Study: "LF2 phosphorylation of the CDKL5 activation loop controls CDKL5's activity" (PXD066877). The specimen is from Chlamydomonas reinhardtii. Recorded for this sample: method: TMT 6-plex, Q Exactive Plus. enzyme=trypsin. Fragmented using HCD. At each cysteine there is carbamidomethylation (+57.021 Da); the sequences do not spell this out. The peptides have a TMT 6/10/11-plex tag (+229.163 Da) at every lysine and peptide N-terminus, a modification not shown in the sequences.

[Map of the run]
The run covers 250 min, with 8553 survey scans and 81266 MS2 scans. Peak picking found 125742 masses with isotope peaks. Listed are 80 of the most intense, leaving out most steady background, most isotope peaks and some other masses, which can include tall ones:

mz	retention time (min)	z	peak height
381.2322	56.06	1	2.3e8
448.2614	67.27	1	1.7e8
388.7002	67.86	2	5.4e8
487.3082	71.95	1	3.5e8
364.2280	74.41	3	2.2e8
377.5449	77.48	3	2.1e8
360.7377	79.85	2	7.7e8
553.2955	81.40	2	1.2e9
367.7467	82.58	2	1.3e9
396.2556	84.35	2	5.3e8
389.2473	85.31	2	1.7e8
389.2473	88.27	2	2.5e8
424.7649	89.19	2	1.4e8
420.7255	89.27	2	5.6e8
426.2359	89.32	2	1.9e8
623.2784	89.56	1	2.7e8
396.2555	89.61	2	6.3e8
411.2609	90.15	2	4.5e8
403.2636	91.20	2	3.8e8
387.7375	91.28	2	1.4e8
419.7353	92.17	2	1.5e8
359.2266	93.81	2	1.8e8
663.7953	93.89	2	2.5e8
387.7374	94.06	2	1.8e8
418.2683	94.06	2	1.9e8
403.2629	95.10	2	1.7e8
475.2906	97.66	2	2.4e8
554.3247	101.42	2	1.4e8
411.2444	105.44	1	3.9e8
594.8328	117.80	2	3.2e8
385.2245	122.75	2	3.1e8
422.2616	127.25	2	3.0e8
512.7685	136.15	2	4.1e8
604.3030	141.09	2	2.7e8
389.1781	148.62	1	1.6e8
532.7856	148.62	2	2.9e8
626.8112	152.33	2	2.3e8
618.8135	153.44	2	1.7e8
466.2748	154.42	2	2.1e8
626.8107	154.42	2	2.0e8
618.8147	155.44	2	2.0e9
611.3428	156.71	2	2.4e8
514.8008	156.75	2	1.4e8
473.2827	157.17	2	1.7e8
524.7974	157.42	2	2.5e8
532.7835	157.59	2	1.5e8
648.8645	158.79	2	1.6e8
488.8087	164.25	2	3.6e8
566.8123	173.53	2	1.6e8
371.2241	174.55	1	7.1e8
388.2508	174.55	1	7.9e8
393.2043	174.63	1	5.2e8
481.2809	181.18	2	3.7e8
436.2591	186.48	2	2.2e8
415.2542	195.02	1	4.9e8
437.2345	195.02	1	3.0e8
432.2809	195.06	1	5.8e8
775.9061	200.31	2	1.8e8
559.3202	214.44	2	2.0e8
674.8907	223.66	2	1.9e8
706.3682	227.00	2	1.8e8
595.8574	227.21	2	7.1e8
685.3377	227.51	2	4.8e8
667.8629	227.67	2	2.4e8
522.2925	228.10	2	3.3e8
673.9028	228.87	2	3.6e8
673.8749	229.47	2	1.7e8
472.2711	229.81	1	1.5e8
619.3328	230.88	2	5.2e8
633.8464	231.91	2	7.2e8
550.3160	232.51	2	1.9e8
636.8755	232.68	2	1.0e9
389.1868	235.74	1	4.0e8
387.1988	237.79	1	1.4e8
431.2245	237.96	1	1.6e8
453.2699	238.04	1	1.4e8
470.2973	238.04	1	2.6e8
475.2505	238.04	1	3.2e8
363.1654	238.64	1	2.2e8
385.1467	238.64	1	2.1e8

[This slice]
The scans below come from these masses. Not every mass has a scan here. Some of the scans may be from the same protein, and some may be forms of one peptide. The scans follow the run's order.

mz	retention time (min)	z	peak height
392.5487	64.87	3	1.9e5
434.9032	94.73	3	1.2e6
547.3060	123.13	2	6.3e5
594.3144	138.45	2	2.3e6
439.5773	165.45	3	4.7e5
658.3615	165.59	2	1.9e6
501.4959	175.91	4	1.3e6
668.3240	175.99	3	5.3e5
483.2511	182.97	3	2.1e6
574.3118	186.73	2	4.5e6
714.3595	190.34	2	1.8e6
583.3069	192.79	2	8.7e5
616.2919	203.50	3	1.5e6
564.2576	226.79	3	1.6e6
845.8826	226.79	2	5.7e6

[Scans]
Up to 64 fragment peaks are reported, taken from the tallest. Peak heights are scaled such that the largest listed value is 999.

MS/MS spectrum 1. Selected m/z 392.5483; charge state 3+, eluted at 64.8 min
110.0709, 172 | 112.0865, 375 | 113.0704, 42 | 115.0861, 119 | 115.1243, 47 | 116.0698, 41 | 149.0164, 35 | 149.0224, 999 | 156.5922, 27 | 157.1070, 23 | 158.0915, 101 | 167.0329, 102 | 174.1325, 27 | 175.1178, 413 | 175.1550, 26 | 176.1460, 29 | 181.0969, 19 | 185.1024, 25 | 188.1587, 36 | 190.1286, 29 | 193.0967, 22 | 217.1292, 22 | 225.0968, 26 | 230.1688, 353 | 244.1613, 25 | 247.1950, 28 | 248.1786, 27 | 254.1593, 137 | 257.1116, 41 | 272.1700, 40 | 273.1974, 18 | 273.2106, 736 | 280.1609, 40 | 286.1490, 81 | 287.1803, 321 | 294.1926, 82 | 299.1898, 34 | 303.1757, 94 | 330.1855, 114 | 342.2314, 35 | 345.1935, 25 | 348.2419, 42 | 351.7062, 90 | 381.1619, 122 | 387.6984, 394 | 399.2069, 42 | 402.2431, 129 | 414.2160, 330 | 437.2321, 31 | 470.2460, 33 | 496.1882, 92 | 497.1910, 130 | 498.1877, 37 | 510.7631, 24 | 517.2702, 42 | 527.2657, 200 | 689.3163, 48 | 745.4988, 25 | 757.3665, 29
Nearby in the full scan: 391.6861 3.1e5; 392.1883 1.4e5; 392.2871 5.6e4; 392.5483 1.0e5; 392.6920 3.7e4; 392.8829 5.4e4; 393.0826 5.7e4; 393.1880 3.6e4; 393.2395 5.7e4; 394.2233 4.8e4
Assignment: TRGDDVQR, 0.70
Peaks accounted for: 175.1178 (y1), 387.6984 (b5^2), 112.0865 (imm R-17), 230.1688 (intact tag), 402.2431 (y3), 330.1855 (b4^2), 158.0915 (y1-17), 303.1757 (y2), 286.1490 (y2-17), 689.3163 (y6), 517.2702 (y4), 437.2321 (b6^2), 757.3665 (b5-17), 244.1613 (b2^2), 157.1070 (y1-18)

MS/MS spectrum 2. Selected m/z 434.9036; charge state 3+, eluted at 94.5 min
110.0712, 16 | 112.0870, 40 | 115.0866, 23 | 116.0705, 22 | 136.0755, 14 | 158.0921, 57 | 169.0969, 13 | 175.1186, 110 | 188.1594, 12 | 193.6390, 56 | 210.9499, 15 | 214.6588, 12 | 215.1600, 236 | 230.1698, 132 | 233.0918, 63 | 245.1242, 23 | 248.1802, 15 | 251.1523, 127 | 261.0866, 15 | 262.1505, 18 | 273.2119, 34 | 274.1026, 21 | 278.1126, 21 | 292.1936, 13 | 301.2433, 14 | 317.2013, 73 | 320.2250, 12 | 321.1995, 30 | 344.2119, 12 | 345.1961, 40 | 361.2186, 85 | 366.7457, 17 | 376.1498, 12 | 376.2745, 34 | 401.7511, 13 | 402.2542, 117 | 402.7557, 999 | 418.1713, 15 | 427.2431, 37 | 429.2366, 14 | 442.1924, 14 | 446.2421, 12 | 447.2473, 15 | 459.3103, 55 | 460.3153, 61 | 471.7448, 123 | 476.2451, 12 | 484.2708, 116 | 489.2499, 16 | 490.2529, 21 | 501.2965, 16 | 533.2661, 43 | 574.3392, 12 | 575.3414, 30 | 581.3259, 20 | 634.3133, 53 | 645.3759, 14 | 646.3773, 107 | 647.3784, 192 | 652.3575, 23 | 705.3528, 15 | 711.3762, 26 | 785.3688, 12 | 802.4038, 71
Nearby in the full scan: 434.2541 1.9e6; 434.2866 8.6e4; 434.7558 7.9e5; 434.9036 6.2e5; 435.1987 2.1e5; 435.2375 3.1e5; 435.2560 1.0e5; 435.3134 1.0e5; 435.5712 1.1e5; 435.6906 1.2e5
Assignment: RDPATGDVSR, 0.99
Peaks accounted for: 230.1698 (intact tag), 251.1523 (b2^2), 471.7448 (b7^2), 484.2708 (b2-17), 175.1186 (y1), 361.2186 (y3), 802.4038 (y8), 158.0921 (y1-17), 193.6390 (b1^2), 634.3133 (y6), 533.2661 (y5), 112.0870 (imm R-17), 652.3575 (b4-17), 245.1242 (y2-17), 274.1026 (int TGD), 581.3259 (b3-17), 262.1505 (y2), 501.2965 (b2), 705.3528 (y7), 442.1924 (int PATGD), 476.2451 (y4)

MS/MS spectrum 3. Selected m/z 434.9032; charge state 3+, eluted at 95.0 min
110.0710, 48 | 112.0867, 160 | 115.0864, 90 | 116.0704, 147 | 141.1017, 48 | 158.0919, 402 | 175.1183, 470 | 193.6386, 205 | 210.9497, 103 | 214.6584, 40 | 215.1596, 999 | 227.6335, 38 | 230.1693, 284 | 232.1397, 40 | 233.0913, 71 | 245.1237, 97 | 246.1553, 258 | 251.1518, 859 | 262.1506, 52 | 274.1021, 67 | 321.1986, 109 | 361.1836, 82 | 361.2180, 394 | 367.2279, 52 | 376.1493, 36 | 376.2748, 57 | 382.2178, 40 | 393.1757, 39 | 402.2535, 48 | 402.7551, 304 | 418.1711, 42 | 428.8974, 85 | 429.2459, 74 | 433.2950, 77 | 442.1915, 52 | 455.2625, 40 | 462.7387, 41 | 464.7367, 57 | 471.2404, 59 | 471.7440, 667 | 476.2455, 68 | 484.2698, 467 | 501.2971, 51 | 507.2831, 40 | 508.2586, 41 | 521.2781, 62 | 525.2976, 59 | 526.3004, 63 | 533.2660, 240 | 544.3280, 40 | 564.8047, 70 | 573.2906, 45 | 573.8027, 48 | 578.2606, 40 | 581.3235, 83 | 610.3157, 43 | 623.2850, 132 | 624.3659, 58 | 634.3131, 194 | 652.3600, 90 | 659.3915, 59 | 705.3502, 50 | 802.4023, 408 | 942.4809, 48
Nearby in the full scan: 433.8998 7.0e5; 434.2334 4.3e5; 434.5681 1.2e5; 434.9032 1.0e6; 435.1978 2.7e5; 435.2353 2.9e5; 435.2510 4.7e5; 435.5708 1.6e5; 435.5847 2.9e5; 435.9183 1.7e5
Same precursor as scan 2. Recurring here: that scan's y1, y2, y3, y4, y5, y6, y7 and y8.
Assignment: RDPATGDVSR, 0.99
Peaks accounted for: 251.1518 (b2^2), 471.7440 (b7^2), 175.1183 (y1), 484.2698 (b2-17), 802.4023 (y8), 158.0919 (y1-17), 361.2180 (y3), 230.1693 (intact tag), 533.2660 (y5), 193.6386 (b1^2), 634.3131 (y6), 112.0867 (imm R-17), 245.1237 (y2-17), 652.3600 (b4-17), 428.8974 (precursor-18^3), 581.3235 (b3-17), 476.2455 (y4), 274.1021 (int TGD), 521.2781 (b8^2), 442.1915 (int PATGD), 262.1506 (y2), 501.2971 (b2), 705.3502 (y7), 942.4809 (b7), 462.7387 (b7-18^2)

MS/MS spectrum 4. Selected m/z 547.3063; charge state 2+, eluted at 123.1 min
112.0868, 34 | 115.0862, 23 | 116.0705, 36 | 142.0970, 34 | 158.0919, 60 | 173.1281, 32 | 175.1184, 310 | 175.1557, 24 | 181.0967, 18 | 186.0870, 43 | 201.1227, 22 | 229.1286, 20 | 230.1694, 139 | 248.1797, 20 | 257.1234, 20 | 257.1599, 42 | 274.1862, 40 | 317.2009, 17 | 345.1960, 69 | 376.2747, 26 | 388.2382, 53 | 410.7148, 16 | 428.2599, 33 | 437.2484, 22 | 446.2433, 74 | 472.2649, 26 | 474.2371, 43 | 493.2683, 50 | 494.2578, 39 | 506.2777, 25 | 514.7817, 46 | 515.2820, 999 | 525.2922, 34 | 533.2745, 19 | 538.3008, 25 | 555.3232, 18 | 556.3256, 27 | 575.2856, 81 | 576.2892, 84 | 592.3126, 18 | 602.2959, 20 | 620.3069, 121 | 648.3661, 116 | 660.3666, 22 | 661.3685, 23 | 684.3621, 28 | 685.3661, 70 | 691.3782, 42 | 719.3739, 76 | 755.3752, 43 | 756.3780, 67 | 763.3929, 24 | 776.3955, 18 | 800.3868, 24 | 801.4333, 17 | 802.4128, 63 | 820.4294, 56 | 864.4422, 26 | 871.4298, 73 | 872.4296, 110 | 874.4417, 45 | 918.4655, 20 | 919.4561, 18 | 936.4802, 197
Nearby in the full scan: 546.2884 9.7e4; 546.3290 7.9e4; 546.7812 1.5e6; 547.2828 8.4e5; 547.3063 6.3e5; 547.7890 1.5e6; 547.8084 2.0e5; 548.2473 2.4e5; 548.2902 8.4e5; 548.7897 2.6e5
Assignment: TDSSVTVR, 0.99
Peaks accounted for: 175.1184 (y1), 230.1694 (intact tag), 620.3069 (b4), 648.3661 (y6), 719.3739 (b5), 446.2433 (b2), 802.4128 (b6-18), 158.0919 (y1-17), 820.4294 (b6), 257.1599 (y2-17), 691.3782 (a5), 274.1862 (y2), 112.0868 (imm R-17), 538.3008 (precursor-18^2), 763.3929 (y7), 602.2959 (b4-18), 533.2745 (b3), 592.3126 (a4)

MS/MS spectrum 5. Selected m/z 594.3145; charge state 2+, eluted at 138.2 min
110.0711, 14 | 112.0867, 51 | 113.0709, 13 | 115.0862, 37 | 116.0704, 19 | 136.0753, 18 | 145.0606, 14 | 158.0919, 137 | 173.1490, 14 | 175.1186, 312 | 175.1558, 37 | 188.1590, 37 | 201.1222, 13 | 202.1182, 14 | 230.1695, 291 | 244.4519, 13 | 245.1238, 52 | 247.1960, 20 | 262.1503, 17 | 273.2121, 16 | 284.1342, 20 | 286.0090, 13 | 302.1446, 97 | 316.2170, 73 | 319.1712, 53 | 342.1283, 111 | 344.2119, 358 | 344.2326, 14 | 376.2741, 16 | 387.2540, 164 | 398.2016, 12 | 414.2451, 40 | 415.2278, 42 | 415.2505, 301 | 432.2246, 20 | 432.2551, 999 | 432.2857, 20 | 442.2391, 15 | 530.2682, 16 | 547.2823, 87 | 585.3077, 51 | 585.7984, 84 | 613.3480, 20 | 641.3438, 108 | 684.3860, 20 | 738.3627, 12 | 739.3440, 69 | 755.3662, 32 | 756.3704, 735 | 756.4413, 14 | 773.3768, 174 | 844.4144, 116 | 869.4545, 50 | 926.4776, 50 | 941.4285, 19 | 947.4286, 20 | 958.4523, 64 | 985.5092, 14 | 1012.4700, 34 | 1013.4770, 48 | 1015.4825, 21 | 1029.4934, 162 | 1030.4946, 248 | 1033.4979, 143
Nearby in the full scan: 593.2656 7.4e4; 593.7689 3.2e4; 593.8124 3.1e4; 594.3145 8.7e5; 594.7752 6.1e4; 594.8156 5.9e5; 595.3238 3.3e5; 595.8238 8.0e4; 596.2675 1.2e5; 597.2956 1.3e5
Assignment: NAPEDIGSR, 0.99
Peaks accounted for: 432.2551 (y4), 756.3704 (b5), 344.2119 (b1), 175.1186 (y1), 415.2505 (b2), 230.1695 (intact tag), 773.3768 (y7), 387.2540 (a2), 158.0919 (y1-17), 844.4144 (y8), 342.1283 (int PED), 641.3438 (b4), 302.1446 (y3-17), 547.2823 (y5), 585.7984 (precursor-17^2), 316.2170 (a1), 739.3440 (b5-17), 319.1712 (y3), 245.1238 (y2-17), 112.0867 (imm R-17), 585.3077 (precursor-18^2), 926.4776 (b7), 869.4545 (b6), 415.2278 (y4-17), 414.2451 (y4-18), 755.3662 (y7-18), 613.3480 (a4), 262.1503 (y2), 145.0606 (int GS), 738.3627 (b5-18)

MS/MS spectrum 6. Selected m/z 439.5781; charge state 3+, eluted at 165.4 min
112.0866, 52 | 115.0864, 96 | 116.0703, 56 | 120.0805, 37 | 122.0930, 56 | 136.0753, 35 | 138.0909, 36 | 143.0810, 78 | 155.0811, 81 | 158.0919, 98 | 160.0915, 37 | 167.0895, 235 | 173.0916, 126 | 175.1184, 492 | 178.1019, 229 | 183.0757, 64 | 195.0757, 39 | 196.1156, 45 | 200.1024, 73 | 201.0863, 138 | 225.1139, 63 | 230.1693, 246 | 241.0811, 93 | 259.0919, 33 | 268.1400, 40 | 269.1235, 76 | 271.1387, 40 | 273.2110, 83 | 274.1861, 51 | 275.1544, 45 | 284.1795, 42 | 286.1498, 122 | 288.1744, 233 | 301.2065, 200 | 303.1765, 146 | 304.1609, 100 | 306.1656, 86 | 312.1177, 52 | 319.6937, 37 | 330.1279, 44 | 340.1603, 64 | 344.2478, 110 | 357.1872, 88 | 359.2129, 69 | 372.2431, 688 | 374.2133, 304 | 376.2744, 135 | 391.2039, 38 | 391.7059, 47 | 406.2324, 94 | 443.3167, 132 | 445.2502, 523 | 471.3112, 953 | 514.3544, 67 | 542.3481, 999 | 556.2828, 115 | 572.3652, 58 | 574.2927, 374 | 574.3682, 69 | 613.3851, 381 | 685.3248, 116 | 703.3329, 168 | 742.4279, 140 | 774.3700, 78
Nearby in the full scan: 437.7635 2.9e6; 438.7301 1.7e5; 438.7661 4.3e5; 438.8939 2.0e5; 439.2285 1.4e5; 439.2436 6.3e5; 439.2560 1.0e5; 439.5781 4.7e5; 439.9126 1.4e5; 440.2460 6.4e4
Assignment: AAVAAEEAAQR isolated at M+1, 0.99
Peaks accounted for: 542.3481 (b4), 471.3112 (b3), 372.2431 (b2), 445.2502 (y4), 175.1184 (y1), 613.3851 (b5), 574.2927 (y5), 374.2133 (y3), 230.1693 (intact tag), 301.2065 (b1), 703.3329 (y6), 303.1765 (y2), 742.4279 (b6), 201.0863 (int AE), 443.3167 (a3), 173.0916 (int AE-28), 286.1498 (y2-17), 685.3248 (y6-18), 556.2828 (y5-18), 344.2478 (a2), 158.0919 (y1-17), 115.0864 (int AA-28), 241.0811 (int EE-18), 357.1872 (y3-17), 273.2110 (a1), 774.3700 (y7), 143.0810 (int AA), 200.1024 (int AQ), 514.3544 (a4), 183.0757 (int AE-18), 312.1177 (int AEE-18), 112.0866 (imm R-17), 330.1279 (int AEE), 271.1387 (int AAQ), 259.0919 (int EE)

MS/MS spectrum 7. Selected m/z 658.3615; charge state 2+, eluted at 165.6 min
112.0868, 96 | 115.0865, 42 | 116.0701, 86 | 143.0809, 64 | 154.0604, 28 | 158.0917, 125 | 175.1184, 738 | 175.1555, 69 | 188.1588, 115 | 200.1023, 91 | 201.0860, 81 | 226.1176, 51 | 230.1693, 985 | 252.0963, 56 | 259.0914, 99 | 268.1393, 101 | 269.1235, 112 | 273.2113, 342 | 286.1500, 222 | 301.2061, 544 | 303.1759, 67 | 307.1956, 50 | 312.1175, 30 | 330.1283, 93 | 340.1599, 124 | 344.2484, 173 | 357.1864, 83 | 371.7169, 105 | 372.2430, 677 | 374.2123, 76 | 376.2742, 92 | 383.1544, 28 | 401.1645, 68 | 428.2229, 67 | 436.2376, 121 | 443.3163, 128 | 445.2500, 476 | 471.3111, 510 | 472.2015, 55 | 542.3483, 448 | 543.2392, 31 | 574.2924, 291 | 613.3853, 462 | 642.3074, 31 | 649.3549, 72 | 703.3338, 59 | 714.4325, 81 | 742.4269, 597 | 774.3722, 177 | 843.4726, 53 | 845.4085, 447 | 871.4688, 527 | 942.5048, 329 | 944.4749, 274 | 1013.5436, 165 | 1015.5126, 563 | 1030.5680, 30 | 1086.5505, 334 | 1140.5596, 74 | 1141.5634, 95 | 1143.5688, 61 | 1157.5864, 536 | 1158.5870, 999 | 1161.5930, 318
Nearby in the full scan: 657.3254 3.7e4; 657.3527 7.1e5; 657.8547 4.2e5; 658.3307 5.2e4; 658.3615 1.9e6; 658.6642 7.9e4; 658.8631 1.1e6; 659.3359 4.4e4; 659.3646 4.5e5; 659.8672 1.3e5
Assignment: AAVAAEEAAQR, 0.99
Peaks accounted for: 230.1693 (intact tag), 175.1184 (y1), 372.2430 (b2), 742.4269 (b6), 1015.5126 (y10), 301.2061 (b1), 871.4688 (b7), 471.3111 (b3), 445.2500 (y4), 613.3853 (b5), 542.3483 (b4), 845.4085 (y8), 273.2113 (a1), 942.5048 (b8), 574.2924 (y5), 944.4749 (y9), 286.1500 (y2-17), 774.3722 (y7), 344.2484 (a2), 1013.5436 (b9), 443.3163 (a3), 158.0917 (y1-17), 259.0914 (int EE), 112.0868 (imm R-17), 330.1283 (int AEE), 200.1023 (int AQ), 357.1864 (y3-17), 201.0860 (int AE), 714.4325 (a6), 374.2123 (y3), 649.3549 (precursor-18^2), 401.1645 (int AAEE), 428.2229 (y4-17), 303.1759 (y2), 143.0809 (int AA), 703.3338 (y6), 843.4726 (a7), 115.0865 (int AA-28), 312.1175 (int AEE-18)

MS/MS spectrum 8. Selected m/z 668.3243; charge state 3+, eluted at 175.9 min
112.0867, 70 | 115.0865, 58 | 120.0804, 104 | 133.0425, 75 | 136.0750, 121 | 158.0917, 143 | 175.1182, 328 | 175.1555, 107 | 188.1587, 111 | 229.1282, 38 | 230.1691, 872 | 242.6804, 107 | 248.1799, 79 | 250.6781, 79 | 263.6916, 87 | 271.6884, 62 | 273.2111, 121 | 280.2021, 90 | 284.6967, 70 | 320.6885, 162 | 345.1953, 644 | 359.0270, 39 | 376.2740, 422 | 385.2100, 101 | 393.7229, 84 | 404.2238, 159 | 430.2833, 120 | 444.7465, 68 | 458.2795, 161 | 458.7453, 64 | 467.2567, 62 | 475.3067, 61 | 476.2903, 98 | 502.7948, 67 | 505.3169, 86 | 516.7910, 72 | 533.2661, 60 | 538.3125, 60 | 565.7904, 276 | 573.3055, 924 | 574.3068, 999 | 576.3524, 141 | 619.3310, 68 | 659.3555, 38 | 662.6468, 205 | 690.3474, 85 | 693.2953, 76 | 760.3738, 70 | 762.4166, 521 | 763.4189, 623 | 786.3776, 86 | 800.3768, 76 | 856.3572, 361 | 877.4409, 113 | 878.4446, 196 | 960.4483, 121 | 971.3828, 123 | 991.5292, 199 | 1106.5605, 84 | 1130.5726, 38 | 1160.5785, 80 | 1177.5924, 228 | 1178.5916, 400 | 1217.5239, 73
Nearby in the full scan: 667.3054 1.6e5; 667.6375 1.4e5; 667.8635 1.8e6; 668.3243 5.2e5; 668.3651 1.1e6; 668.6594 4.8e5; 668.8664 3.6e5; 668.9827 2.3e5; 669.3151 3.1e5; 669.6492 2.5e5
Assignment: RRDEFVDYCEASAR, 0.99
Peaks accounted for: 574.3068 (b7^2), 230.1691 (intact tag), 856.3572 (y7), 175.1182 (y1), 565.7904 (b7-17^2), 662.6468 (precursor-17^3), 320.6885 (b3-17^2), 404.2238 (y4), 158.0917 (y1-17), 971.3828 (y8), 136.0750 (imm Y), 120.0804 (imm F), 385.2100 (b4-17^2), 393.7229 (b4^2), 693.2953 (y6), 800.3768 (b10^2), 133.0425 (imm C(cam)), 1217.5239 (y10), 516.7910 (b6^2), 112.0867 (imm R-17), 458.7453 (b5-17^2), 271.6884 (b2^2), 467.2567 (b5^2), 533.2661 (y5), 229.1282 (y2-17), 1130.5726 (b7-17)

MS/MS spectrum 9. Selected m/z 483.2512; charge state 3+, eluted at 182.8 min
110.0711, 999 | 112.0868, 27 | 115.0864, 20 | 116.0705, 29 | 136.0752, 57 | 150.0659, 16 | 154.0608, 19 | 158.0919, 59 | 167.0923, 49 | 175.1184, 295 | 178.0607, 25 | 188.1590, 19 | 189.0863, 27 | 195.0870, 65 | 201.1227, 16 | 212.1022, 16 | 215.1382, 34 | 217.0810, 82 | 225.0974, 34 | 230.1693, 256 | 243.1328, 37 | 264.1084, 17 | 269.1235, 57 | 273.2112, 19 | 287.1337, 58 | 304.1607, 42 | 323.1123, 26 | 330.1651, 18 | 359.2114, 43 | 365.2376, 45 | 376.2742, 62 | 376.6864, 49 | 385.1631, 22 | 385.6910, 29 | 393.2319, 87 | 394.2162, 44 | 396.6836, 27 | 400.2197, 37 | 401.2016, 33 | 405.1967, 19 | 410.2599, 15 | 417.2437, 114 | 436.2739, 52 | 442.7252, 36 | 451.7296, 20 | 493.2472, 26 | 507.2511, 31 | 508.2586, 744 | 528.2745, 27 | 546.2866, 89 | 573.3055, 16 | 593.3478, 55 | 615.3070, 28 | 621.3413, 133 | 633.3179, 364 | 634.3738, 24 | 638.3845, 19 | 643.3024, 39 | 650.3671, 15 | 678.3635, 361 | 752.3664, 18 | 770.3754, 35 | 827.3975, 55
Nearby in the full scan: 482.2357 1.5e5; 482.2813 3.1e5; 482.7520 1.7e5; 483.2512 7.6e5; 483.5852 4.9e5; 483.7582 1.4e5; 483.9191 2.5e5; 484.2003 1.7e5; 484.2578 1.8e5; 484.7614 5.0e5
Assignment: YDIGHSEIER, 0.99
Peaks accounted for: 110.0711 (imm H), 508.2586 (b2), 633.3179 (y5), 678.3635 (b4), 175.1184 (y1), 230.1693 (intact tag), 621.3413 (b3), 417.2437 (y3), 546.2866 (y4), 393.2319 (b1), 217.0810 (int SE), 195.0870 (int GH), 158.0919 (y1-17), 287.1337 (y2-17), 136.0752 (imm Y), 827.3975 (y7), 593.3478 (a3), 167.0923 (int GH-28), 376.6864 (y6-18^2), 365.2376 (a1), 304.1607 (y2), 243.1328 (int EI), 400.2197 (y3-17), 442.7252 (b6-18^2), 770.3754 (y6), 215.1382 (int EI-28), 225.0974 (int HS), 507.2511 (b7-18^2), 385.6910 (y6^2), 615.3070 (y5-18), 189.0863 (int SE-28), 112.0868 (imm R-17), 528.2745 (y4-18), 451.7296 (b6^2), 405.1967 (y7-18^2), 752.3664 (y6-18), 330.1651 (int SEI), 650.3671 (a4)

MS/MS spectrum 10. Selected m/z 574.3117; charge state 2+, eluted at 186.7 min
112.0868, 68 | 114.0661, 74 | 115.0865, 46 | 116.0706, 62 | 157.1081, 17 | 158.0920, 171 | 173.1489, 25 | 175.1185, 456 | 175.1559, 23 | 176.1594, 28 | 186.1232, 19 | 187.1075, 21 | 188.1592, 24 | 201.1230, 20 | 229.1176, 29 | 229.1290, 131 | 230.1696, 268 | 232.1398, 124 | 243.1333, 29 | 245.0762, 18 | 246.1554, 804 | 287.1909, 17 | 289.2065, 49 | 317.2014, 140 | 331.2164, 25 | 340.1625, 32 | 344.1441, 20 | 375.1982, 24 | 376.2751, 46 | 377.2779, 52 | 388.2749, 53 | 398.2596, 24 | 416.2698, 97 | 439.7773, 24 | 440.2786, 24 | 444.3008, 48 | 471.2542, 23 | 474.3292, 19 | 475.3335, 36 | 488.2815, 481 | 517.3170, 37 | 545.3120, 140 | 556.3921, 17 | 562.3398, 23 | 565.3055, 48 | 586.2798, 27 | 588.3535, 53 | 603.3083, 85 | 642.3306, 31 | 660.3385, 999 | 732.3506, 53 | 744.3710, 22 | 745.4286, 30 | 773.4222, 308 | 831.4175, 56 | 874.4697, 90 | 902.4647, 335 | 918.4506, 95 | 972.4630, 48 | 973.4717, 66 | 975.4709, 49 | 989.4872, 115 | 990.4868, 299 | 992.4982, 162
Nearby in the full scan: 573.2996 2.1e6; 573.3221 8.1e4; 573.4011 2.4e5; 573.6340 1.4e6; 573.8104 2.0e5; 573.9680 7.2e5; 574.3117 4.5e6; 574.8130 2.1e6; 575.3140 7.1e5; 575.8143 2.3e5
Assignment: SVEDLEAR, 0.99
Peaks accounted for: 660.3385 (b4), 246.1554 (y2), 488.2815 (y4), 175.1185 (y1), 902.4647 (b6), 773.4222 (b5), 230.1696 (intact tag), 158.0920 (y1-17), 545.3120 (b3), 317.2014 (b1), 229.1290 (y2-17), 416.2698 (b2), 874.4697 (a6), 603.3083 (y5), 112.0868 (imm R-17), 831.4175 (y7), 388.2749 (a2), 732.3506 (y6), 289.2065 (a1), 565.3055 (precursor-18^2), 517.3170 (a3), 642.3306 (b4-18), 745.4286 (a5), 243.1333 (int LE), 229.1176 (int VE), 586.2798 (y5-17), 375.1982 (y3), 398.2596 (b2-18), 471.2542 (y4-17), 201.1230 (int VE-28), 344.1441 (int VED), 245.0762 (int ED), 157.1081 (y1-18)

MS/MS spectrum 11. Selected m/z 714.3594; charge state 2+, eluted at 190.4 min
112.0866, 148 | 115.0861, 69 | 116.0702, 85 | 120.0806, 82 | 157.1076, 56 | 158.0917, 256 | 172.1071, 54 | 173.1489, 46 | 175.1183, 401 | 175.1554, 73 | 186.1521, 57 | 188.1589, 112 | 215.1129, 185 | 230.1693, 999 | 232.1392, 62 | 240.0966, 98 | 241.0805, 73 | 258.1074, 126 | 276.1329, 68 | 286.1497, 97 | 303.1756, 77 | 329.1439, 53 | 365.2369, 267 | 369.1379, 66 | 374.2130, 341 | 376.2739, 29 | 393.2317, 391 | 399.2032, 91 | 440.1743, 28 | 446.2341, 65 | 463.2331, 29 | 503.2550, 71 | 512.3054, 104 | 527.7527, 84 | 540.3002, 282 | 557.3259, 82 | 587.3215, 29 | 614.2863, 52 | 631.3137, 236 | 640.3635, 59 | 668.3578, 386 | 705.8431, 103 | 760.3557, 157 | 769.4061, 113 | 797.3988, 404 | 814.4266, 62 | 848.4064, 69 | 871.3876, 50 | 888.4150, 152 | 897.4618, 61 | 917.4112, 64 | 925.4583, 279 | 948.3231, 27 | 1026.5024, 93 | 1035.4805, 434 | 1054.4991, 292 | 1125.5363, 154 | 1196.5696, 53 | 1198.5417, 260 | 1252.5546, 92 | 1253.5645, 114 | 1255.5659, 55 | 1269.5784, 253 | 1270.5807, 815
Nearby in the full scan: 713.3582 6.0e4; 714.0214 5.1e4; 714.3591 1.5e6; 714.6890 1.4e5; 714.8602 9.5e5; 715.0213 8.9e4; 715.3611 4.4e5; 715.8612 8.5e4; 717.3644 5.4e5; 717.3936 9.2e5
Assignment: YFQEQEAAGR, 0.99
Peaks accounted for: 230.1693 (intact tag), 1035.4805 (y9), 797.3988 (b4), 175.1183 (y1), 393.2317 (b1), 668.3578 (b3), 374.2130 (y4), 1054.4991 (b6), 540.3002 (b2), 925.4583 (b5), 365.2369 (a1), 158.0917 (y1-17), 631.3137 (y6), 215.1129 (y2-17), 760.3557 (y7), 1125.5363 (b7), 888.4150 (y8), 112.0866 (imm R-17), 258.1074 (int QE), 769.4061 (a4), 512.3054 (a2), 705.8431 (precursor-17^2), 240.0966 (int QE-18), 286.1497 (y3-17), 1026.5024 (a6), 120.0806 (imm F), 303.1756 (y3), 503.2550 (y5), 276.1329 (int FQ), 232.1392 (y2), 897.4618 (a5), 640.3635 (a3), 157.1076 (y1-18), 1196.5696 (b8), 329.1439 (int QEA), 614.2863 (y6-17), 871.3876 (y8-17)

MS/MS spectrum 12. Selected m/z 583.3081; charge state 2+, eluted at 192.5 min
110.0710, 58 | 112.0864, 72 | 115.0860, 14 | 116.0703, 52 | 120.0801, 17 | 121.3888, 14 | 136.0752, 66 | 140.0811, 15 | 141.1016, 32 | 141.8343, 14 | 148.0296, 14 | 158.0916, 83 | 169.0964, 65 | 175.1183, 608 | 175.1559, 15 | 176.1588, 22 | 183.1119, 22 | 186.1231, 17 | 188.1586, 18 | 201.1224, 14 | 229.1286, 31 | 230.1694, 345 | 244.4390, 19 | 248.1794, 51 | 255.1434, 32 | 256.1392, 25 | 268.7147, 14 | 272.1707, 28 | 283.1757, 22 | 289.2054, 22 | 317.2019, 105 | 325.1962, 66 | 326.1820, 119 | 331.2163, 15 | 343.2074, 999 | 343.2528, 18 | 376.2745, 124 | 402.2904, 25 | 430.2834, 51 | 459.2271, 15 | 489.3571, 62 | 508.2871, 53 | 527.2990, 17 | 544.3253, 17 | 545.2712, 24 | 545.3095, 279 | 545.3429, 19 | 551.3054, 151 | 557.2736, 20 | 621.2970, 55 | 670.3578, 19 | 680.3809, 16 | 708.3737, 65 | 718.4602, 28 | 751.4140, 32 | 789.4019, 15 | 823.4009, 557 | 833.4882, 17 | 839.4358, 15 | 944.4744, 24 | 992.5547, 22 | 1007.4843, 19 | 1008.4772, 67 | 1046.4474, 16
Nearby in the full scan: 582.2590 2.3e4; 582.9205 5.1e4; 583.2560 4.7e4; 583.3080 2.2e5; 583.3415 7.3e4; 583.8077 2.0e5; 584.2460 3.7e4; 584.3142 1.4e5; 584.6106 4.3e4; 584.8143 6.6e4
Assignment: SLDYDPAR, 0.95
Peaks accounted for: 343.2074 (y3), 175.1183 (y1), 823.4009 (b5), 230.1694 (intact tag), 545.3095 (b3), 326.1820 (y3-17), 317.2019 (b1), 158.0916 (y1-17), 112.0864 (imm R-17), 325.1962 (y3-18), 136.0752 (imm Y), 708.3737 (b4), 169.0964 (int PA), 621.2970 (y5), 430.2834 (b2), 141.1016 (int PA-28), 229.1286 (y2-17), 402.2904 (a2), 289.2054 (a1), 527.2990 (b3-18), 680.3809 (a4)

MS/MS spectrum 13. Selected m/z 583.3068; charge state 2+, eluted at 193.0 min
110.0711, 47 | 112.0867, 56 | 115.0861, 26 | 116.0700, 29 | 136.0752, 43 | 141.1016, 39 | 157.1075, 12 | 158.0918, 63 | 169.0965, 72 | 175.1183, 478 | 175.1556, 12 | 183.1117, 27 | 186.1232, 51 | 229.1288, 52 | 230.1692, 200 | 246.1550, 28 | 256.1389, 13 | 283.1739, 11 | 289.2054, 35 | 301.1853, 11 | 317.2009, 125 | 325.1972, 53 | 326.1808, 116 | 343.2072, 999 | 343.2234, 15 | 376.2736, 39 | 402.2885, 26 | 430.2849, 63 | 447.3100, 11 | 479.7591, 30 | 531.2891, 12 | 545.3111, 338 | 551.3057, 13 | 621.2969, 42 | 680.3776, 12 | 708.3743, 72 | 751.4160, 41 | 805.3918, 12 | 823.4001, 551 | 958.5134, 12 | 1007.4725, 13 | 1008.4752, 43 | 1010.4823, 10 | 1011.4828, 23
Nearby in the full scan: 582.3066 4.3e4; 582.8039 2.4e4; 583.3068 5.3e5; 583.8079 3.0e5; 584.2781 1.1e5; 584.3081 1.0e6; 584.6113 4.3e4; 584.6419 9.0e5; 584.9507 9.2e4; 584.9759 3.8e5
Same precursor as scan 12. The peaks in common include that scan's b1, b2, b3, b4, b5, y1, y3 and y5.
Assignment: SLDYDPAR, 0.99
Peaks accounted for: 343.2072 (y3), 823.4001 (b5), 175.1183 (y1), 545.3111 (b3), 230.1692 (intact tag), 317.2009 (b1), 326.1808 (y3-17), 169.0965 (int PA), 708.3743 (b4), 430.2849 (b2), 158.0918 (y1-17), 112.0867 (imm R-17), 325.1972 (y3-18), 229.1288 (y2-17), 136.0752 (imm Y), 621.2969 (y5), 141.1016 (int PA-28), 289.2054 (a1), 246.1550 (y2), 402.2885 (a2), 680.3776 (a4), 157.1075 (y1-18), 805.3918 (b5-18)

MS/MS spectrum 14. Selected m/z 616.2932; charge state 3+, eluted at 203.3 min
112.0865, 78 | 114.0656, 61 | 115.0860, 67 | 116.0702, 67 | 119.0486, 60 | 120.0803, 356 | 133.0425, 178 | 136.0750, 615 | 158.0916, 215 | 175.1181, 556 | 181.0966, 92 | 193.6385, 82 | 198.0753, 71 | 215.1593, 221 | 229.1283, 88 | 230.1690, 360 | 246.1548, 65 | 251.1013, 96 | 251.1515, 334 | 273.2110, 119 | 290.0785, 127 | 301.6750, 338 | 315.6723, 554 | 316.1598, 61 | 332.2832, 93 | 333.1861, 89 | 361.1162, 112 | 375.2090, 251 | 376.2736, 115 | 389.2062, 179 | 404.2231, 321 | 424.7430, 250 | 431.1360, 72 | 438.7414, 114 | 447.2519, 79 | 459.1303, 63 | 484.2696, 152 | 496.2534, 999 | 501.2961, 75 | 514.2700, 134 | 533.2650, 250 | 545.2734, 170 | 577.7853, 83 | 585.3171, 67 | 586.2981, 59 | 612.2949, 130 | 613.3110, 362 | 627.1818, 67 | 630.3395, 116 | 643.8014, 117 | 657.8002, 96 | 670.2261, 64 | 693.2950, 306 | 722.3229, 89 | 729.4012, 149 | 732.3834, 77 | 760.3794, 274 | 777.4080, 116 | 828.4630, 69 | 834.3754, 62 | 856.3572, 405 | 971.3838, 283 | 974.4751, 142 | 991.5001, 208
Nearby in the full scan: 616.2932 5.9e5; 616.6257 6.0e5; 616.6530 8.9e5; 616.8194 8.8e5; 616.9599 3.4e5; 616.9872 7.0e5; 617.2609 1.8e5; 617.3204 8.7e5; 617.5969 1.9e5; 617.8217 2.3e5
Relative to scan 8, the neutral mass is about 156.09 Da lighter. Shared peaks include scan 8's y1, y4, y5, y6, y7 and y8. Moved by the same mass, divided by the ion's charge: scan 8's b2^2 to 193.6385 (b1^2 here), b4^2 to 315.6723 (b3^2 here), b5^2 to 389.2062 (b4^2 here), b6^2 to 438.7414 (b5^2 here), b7^2 to 496.2534 (b6^2 here).
Assignment: RDEFVDYCEASAR, 0.99
Peaks accounted for: 496.2534 (b6^2), 136.0750 (imm Y), 175.1181 (y1), 315.6723 (b3^2), 856.3572 (y7), 613.3110 (b3-17), 230.1690 (intact tag), 120.0803 (imm F), 251.1515 (b2^2), 404.2231 (y4), 693.2950 (y6), 971.3838 (y8), 760.3794 (b4-17), 533.2650 (y5), 158.0916 (y1-17), 991.5001 (b6), 389.2062 (b4^2), 133.0425 (imm C(cam)), 484.2696 (b2-17), 974.4751 (b6-17), 290.0785 (int CE), 630.3395 (b3), 777.4080 (b4), 438.7414 (b5^2), 361.1162 (int CEA), 657.8002 (b8^2), 722.3229 (b9^2), 333.1861 (y3), 229.1283 (y2-17), 577.7853 (b7^2), 193.6385 (b1^2), 112.0865 (imm R-17), 501.2961 (b2), 246.1548 (y2), 316.1598 (y3-17)

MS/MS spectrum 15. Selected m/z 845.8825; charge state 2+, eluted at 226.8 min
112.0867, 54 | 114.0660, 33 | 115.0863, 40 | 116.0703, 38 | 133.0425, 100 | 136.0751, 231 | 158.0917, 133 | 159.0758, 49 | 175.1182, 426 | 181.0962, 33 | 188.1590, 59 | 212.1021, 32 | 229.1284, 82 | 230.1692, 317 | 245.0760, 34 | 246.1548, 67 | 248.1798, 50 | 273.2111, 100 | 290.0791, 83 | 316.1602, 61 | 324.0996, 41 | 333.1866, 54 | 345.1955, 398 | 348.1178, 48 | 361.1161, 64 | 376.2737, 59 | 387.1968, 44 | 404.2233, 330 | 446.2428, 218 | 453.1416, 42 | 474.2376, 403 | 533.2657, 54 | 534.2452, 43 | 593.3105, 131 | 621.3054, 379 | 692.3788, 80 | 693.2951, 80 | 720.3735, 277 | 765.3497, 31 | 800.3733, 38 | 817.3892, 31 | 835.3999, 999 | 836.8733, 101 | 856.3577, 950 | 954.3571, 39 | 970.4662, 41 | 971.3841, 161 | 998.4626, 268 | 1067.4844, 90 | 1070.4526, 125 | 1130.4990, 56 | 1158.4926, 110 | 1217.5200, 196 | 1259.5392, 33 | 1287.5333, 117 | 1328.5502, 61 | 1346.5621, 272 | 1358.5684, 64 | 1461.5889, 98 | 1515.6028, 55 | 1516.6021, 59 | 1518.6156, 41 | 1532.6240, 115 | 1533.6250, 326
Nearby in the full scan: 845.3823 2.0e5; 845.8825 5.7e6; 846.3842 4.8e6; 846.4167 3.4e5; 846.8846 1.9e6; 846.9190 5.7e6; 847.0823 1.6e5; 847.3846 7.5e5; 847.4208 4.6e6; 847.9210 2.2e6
Against scan 14, this peptide measures about 156.11 Da lighter. Shared peaks include scan 14's y1, y2, y3, y4, y5, y6, y7 and y8. Shifted by that mass: that scan's b2 to 345.1955 (b1 here), b3 to 474.2376 (b2 here), b4 to 621.3054 (b3 here), b6 to 835.3999 (b5 here).
Assignment: DEFVDYCEASAR, 0.99
Peaks accounted for: 835.3999 (b5), 856.3577 (y7), 175.1182 (y1), 474.2376 (b2), 345.1955 (b1), 621.3054 (b3), 404.2233 (y4), 230.1692 (intact tag), 720.3735 (b4), 1346.5621 (y11), 998.4626 (b6), 136.0751 (imm Y), 446.2428 (a2), 1217.5200 (y10), 971.3841 (y8), 158.0917 (y1-17), 593.3105 (a3), 1070.4526 (y9), 1287.5333 (b8), 1158.4926 (b7), 836.8733 (precursor-18^2), 133.0425 (imm C(cam)), 290.0791 (int CE), 229.1284 (y2-17), 692.3788 (a4), 693.2951 (y6), 246.1548 (y2), 361.1161 (int CEA), 1358.5684 (b9), 1328.5502 (y11-18), 316.1602 (y3-17), 1130.4990 (a7), 112.0867 (imm R-17), 533.2657 (y5), 333.1866 (y3), 159.0758 (int AS), 387.1968 (y4-17), 453.1416 (int YCE), 324.0996 (int YC), 970.4662 (a6), 954.3571 (y8-17), 1259.5392 (a8), 817.3892 (b5-18)

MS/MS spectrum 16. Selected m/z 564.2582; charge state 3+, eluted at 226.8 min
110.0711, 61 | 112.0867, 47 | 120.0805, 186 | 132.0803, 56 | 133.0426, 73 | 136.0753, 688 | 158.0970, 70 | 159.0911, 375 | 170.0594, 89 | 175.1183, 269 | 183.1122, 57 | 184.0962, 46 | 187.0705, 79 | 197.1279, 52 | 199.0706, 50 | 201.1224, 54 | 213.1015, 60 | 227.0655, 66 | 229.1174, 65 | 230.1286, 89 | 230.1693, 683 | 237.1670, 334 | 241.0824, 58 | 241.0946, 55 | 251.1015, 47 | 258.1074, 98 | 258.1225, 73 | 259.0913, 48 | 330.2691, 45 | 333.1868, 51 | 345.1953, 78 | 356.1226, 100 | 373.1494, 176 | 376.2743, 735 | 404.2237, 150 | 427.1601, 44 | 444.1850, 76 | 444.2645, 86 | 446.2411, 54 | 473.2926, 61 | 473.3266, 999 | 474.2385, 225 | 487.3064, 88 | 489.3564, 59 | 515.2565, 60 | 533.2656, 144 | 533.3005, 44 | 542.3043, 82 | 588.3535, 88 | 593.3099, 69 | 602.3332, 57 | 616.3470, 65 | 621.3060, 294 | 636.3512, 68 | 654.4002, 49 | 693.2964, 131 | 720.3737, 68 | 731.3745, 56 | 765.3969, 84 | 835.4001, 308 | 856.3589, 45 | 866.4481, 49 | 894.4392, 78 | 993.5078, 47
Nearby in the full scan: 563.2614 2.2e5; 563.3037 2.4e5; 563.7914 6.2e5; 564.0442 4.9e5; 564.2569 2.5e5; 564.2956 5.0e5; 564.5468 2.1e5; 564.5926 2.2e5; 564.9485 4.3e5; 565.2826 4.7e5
The same neutral mass as scan 15, in a different charge state and at about the same time. Shared peaks include that scan's b4, b5, y1, y3, y4, y5, y6 and y7.
Assignment: DEFVDYCEASAR, 0.99
Peaks accounted for: 136.0753 (imm Y), 230.1693 (intact tag), 835.4001 (b5), 621.3060 (b3), 175.1183 (y1), 474.2385 (b2), 120.0805 (imm F), 404.2237 (y4), 533.2656 (y5), 693.2964 (y6), 345.1953 (b1), 133.0426 (imm C(cam)), 593.3099 (a3), 720.3737 (b4), 515.2565 (y5-18), 446.2411 (a2), 333.1868 (y3), 112.0867 (imm R-17), 856.3589 (y7)

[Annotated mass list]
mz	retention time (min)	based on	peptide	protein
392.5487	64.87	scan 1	TRGDDVQR (uncertain)	Uncharacterized protein (A0A2K3DH26), if the peptide is right
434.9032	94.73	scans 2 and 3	RDPATGDVSR	EF-hand domain-containing protein (A0A2K3D5B9)
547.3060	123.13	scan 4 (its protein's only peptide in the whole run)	TDSSVTVR	Alpha-2-macroglobulin domain-containing protein (A0A2K3CVV5) (rests on one peptide)
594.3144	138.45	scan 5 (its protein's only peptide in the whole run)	NAPEDIGSR	Cyclic nucleotide-binding domain-containing protein (A0A2K3D6Y9) (rests on one peptide)
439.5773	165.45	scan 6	AAVAAEEAAQR isolated at M+1	EF-hand domain-containing protein (A0A2K3D5B9)
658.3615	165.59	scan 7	AAVAAEEAAQR	EF-hand domain-containing protein (A0A2K3D5B9)
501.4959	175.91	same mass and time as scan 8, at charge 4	RRDEFVDYCEASAR	Uncharacterized protein (A8JGK2)
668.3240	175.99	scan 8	RRDEFVDYCEASAR	Uncharacterized protein (A8JGK2)
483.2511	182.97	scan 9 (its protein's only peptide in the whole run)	YDIGHSEIER	Uncharacterized protein (A8JE07) (rests on one peptide)
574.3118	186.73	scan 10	SVEDLEAR	Uncharacterized protein (A0A2K3DH26)
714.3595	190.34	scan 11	YFQEQEAAGR	Uncharacterized protein (A8JGK2)
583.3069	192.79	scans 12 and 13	SLDYDPAR	EF-hand domain-containing protein (A0A2K3D5B9)
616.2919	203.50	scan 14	RDEFVDYCEASAR	Uncharacterized protein (A8JGK2)
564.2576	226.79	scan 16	DEFVDYCEASAR	Uncharacterized protein (A8JGK2)
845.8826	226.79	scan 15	DEFVDYCEASAR	Uncharacterized protein (A8JGK2)

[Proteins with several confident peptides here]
- Scans 2, 3, 6, 7, 12 and 13: 3 peptides of EF-hand domain-containing protein (CHLRE_12g538850v5, A0A2K3D5B9). These scans cover residues 228-238, 703-712 and 758-765 of its 1216 residues.
- Scans 8, 11, 14, 15 and 16: 4 peptides of Uncharacterized protein (CHLRE_12g498200v5, A8JGK2). These scans cover residues 32-41 and 131-144 of its 156 residues.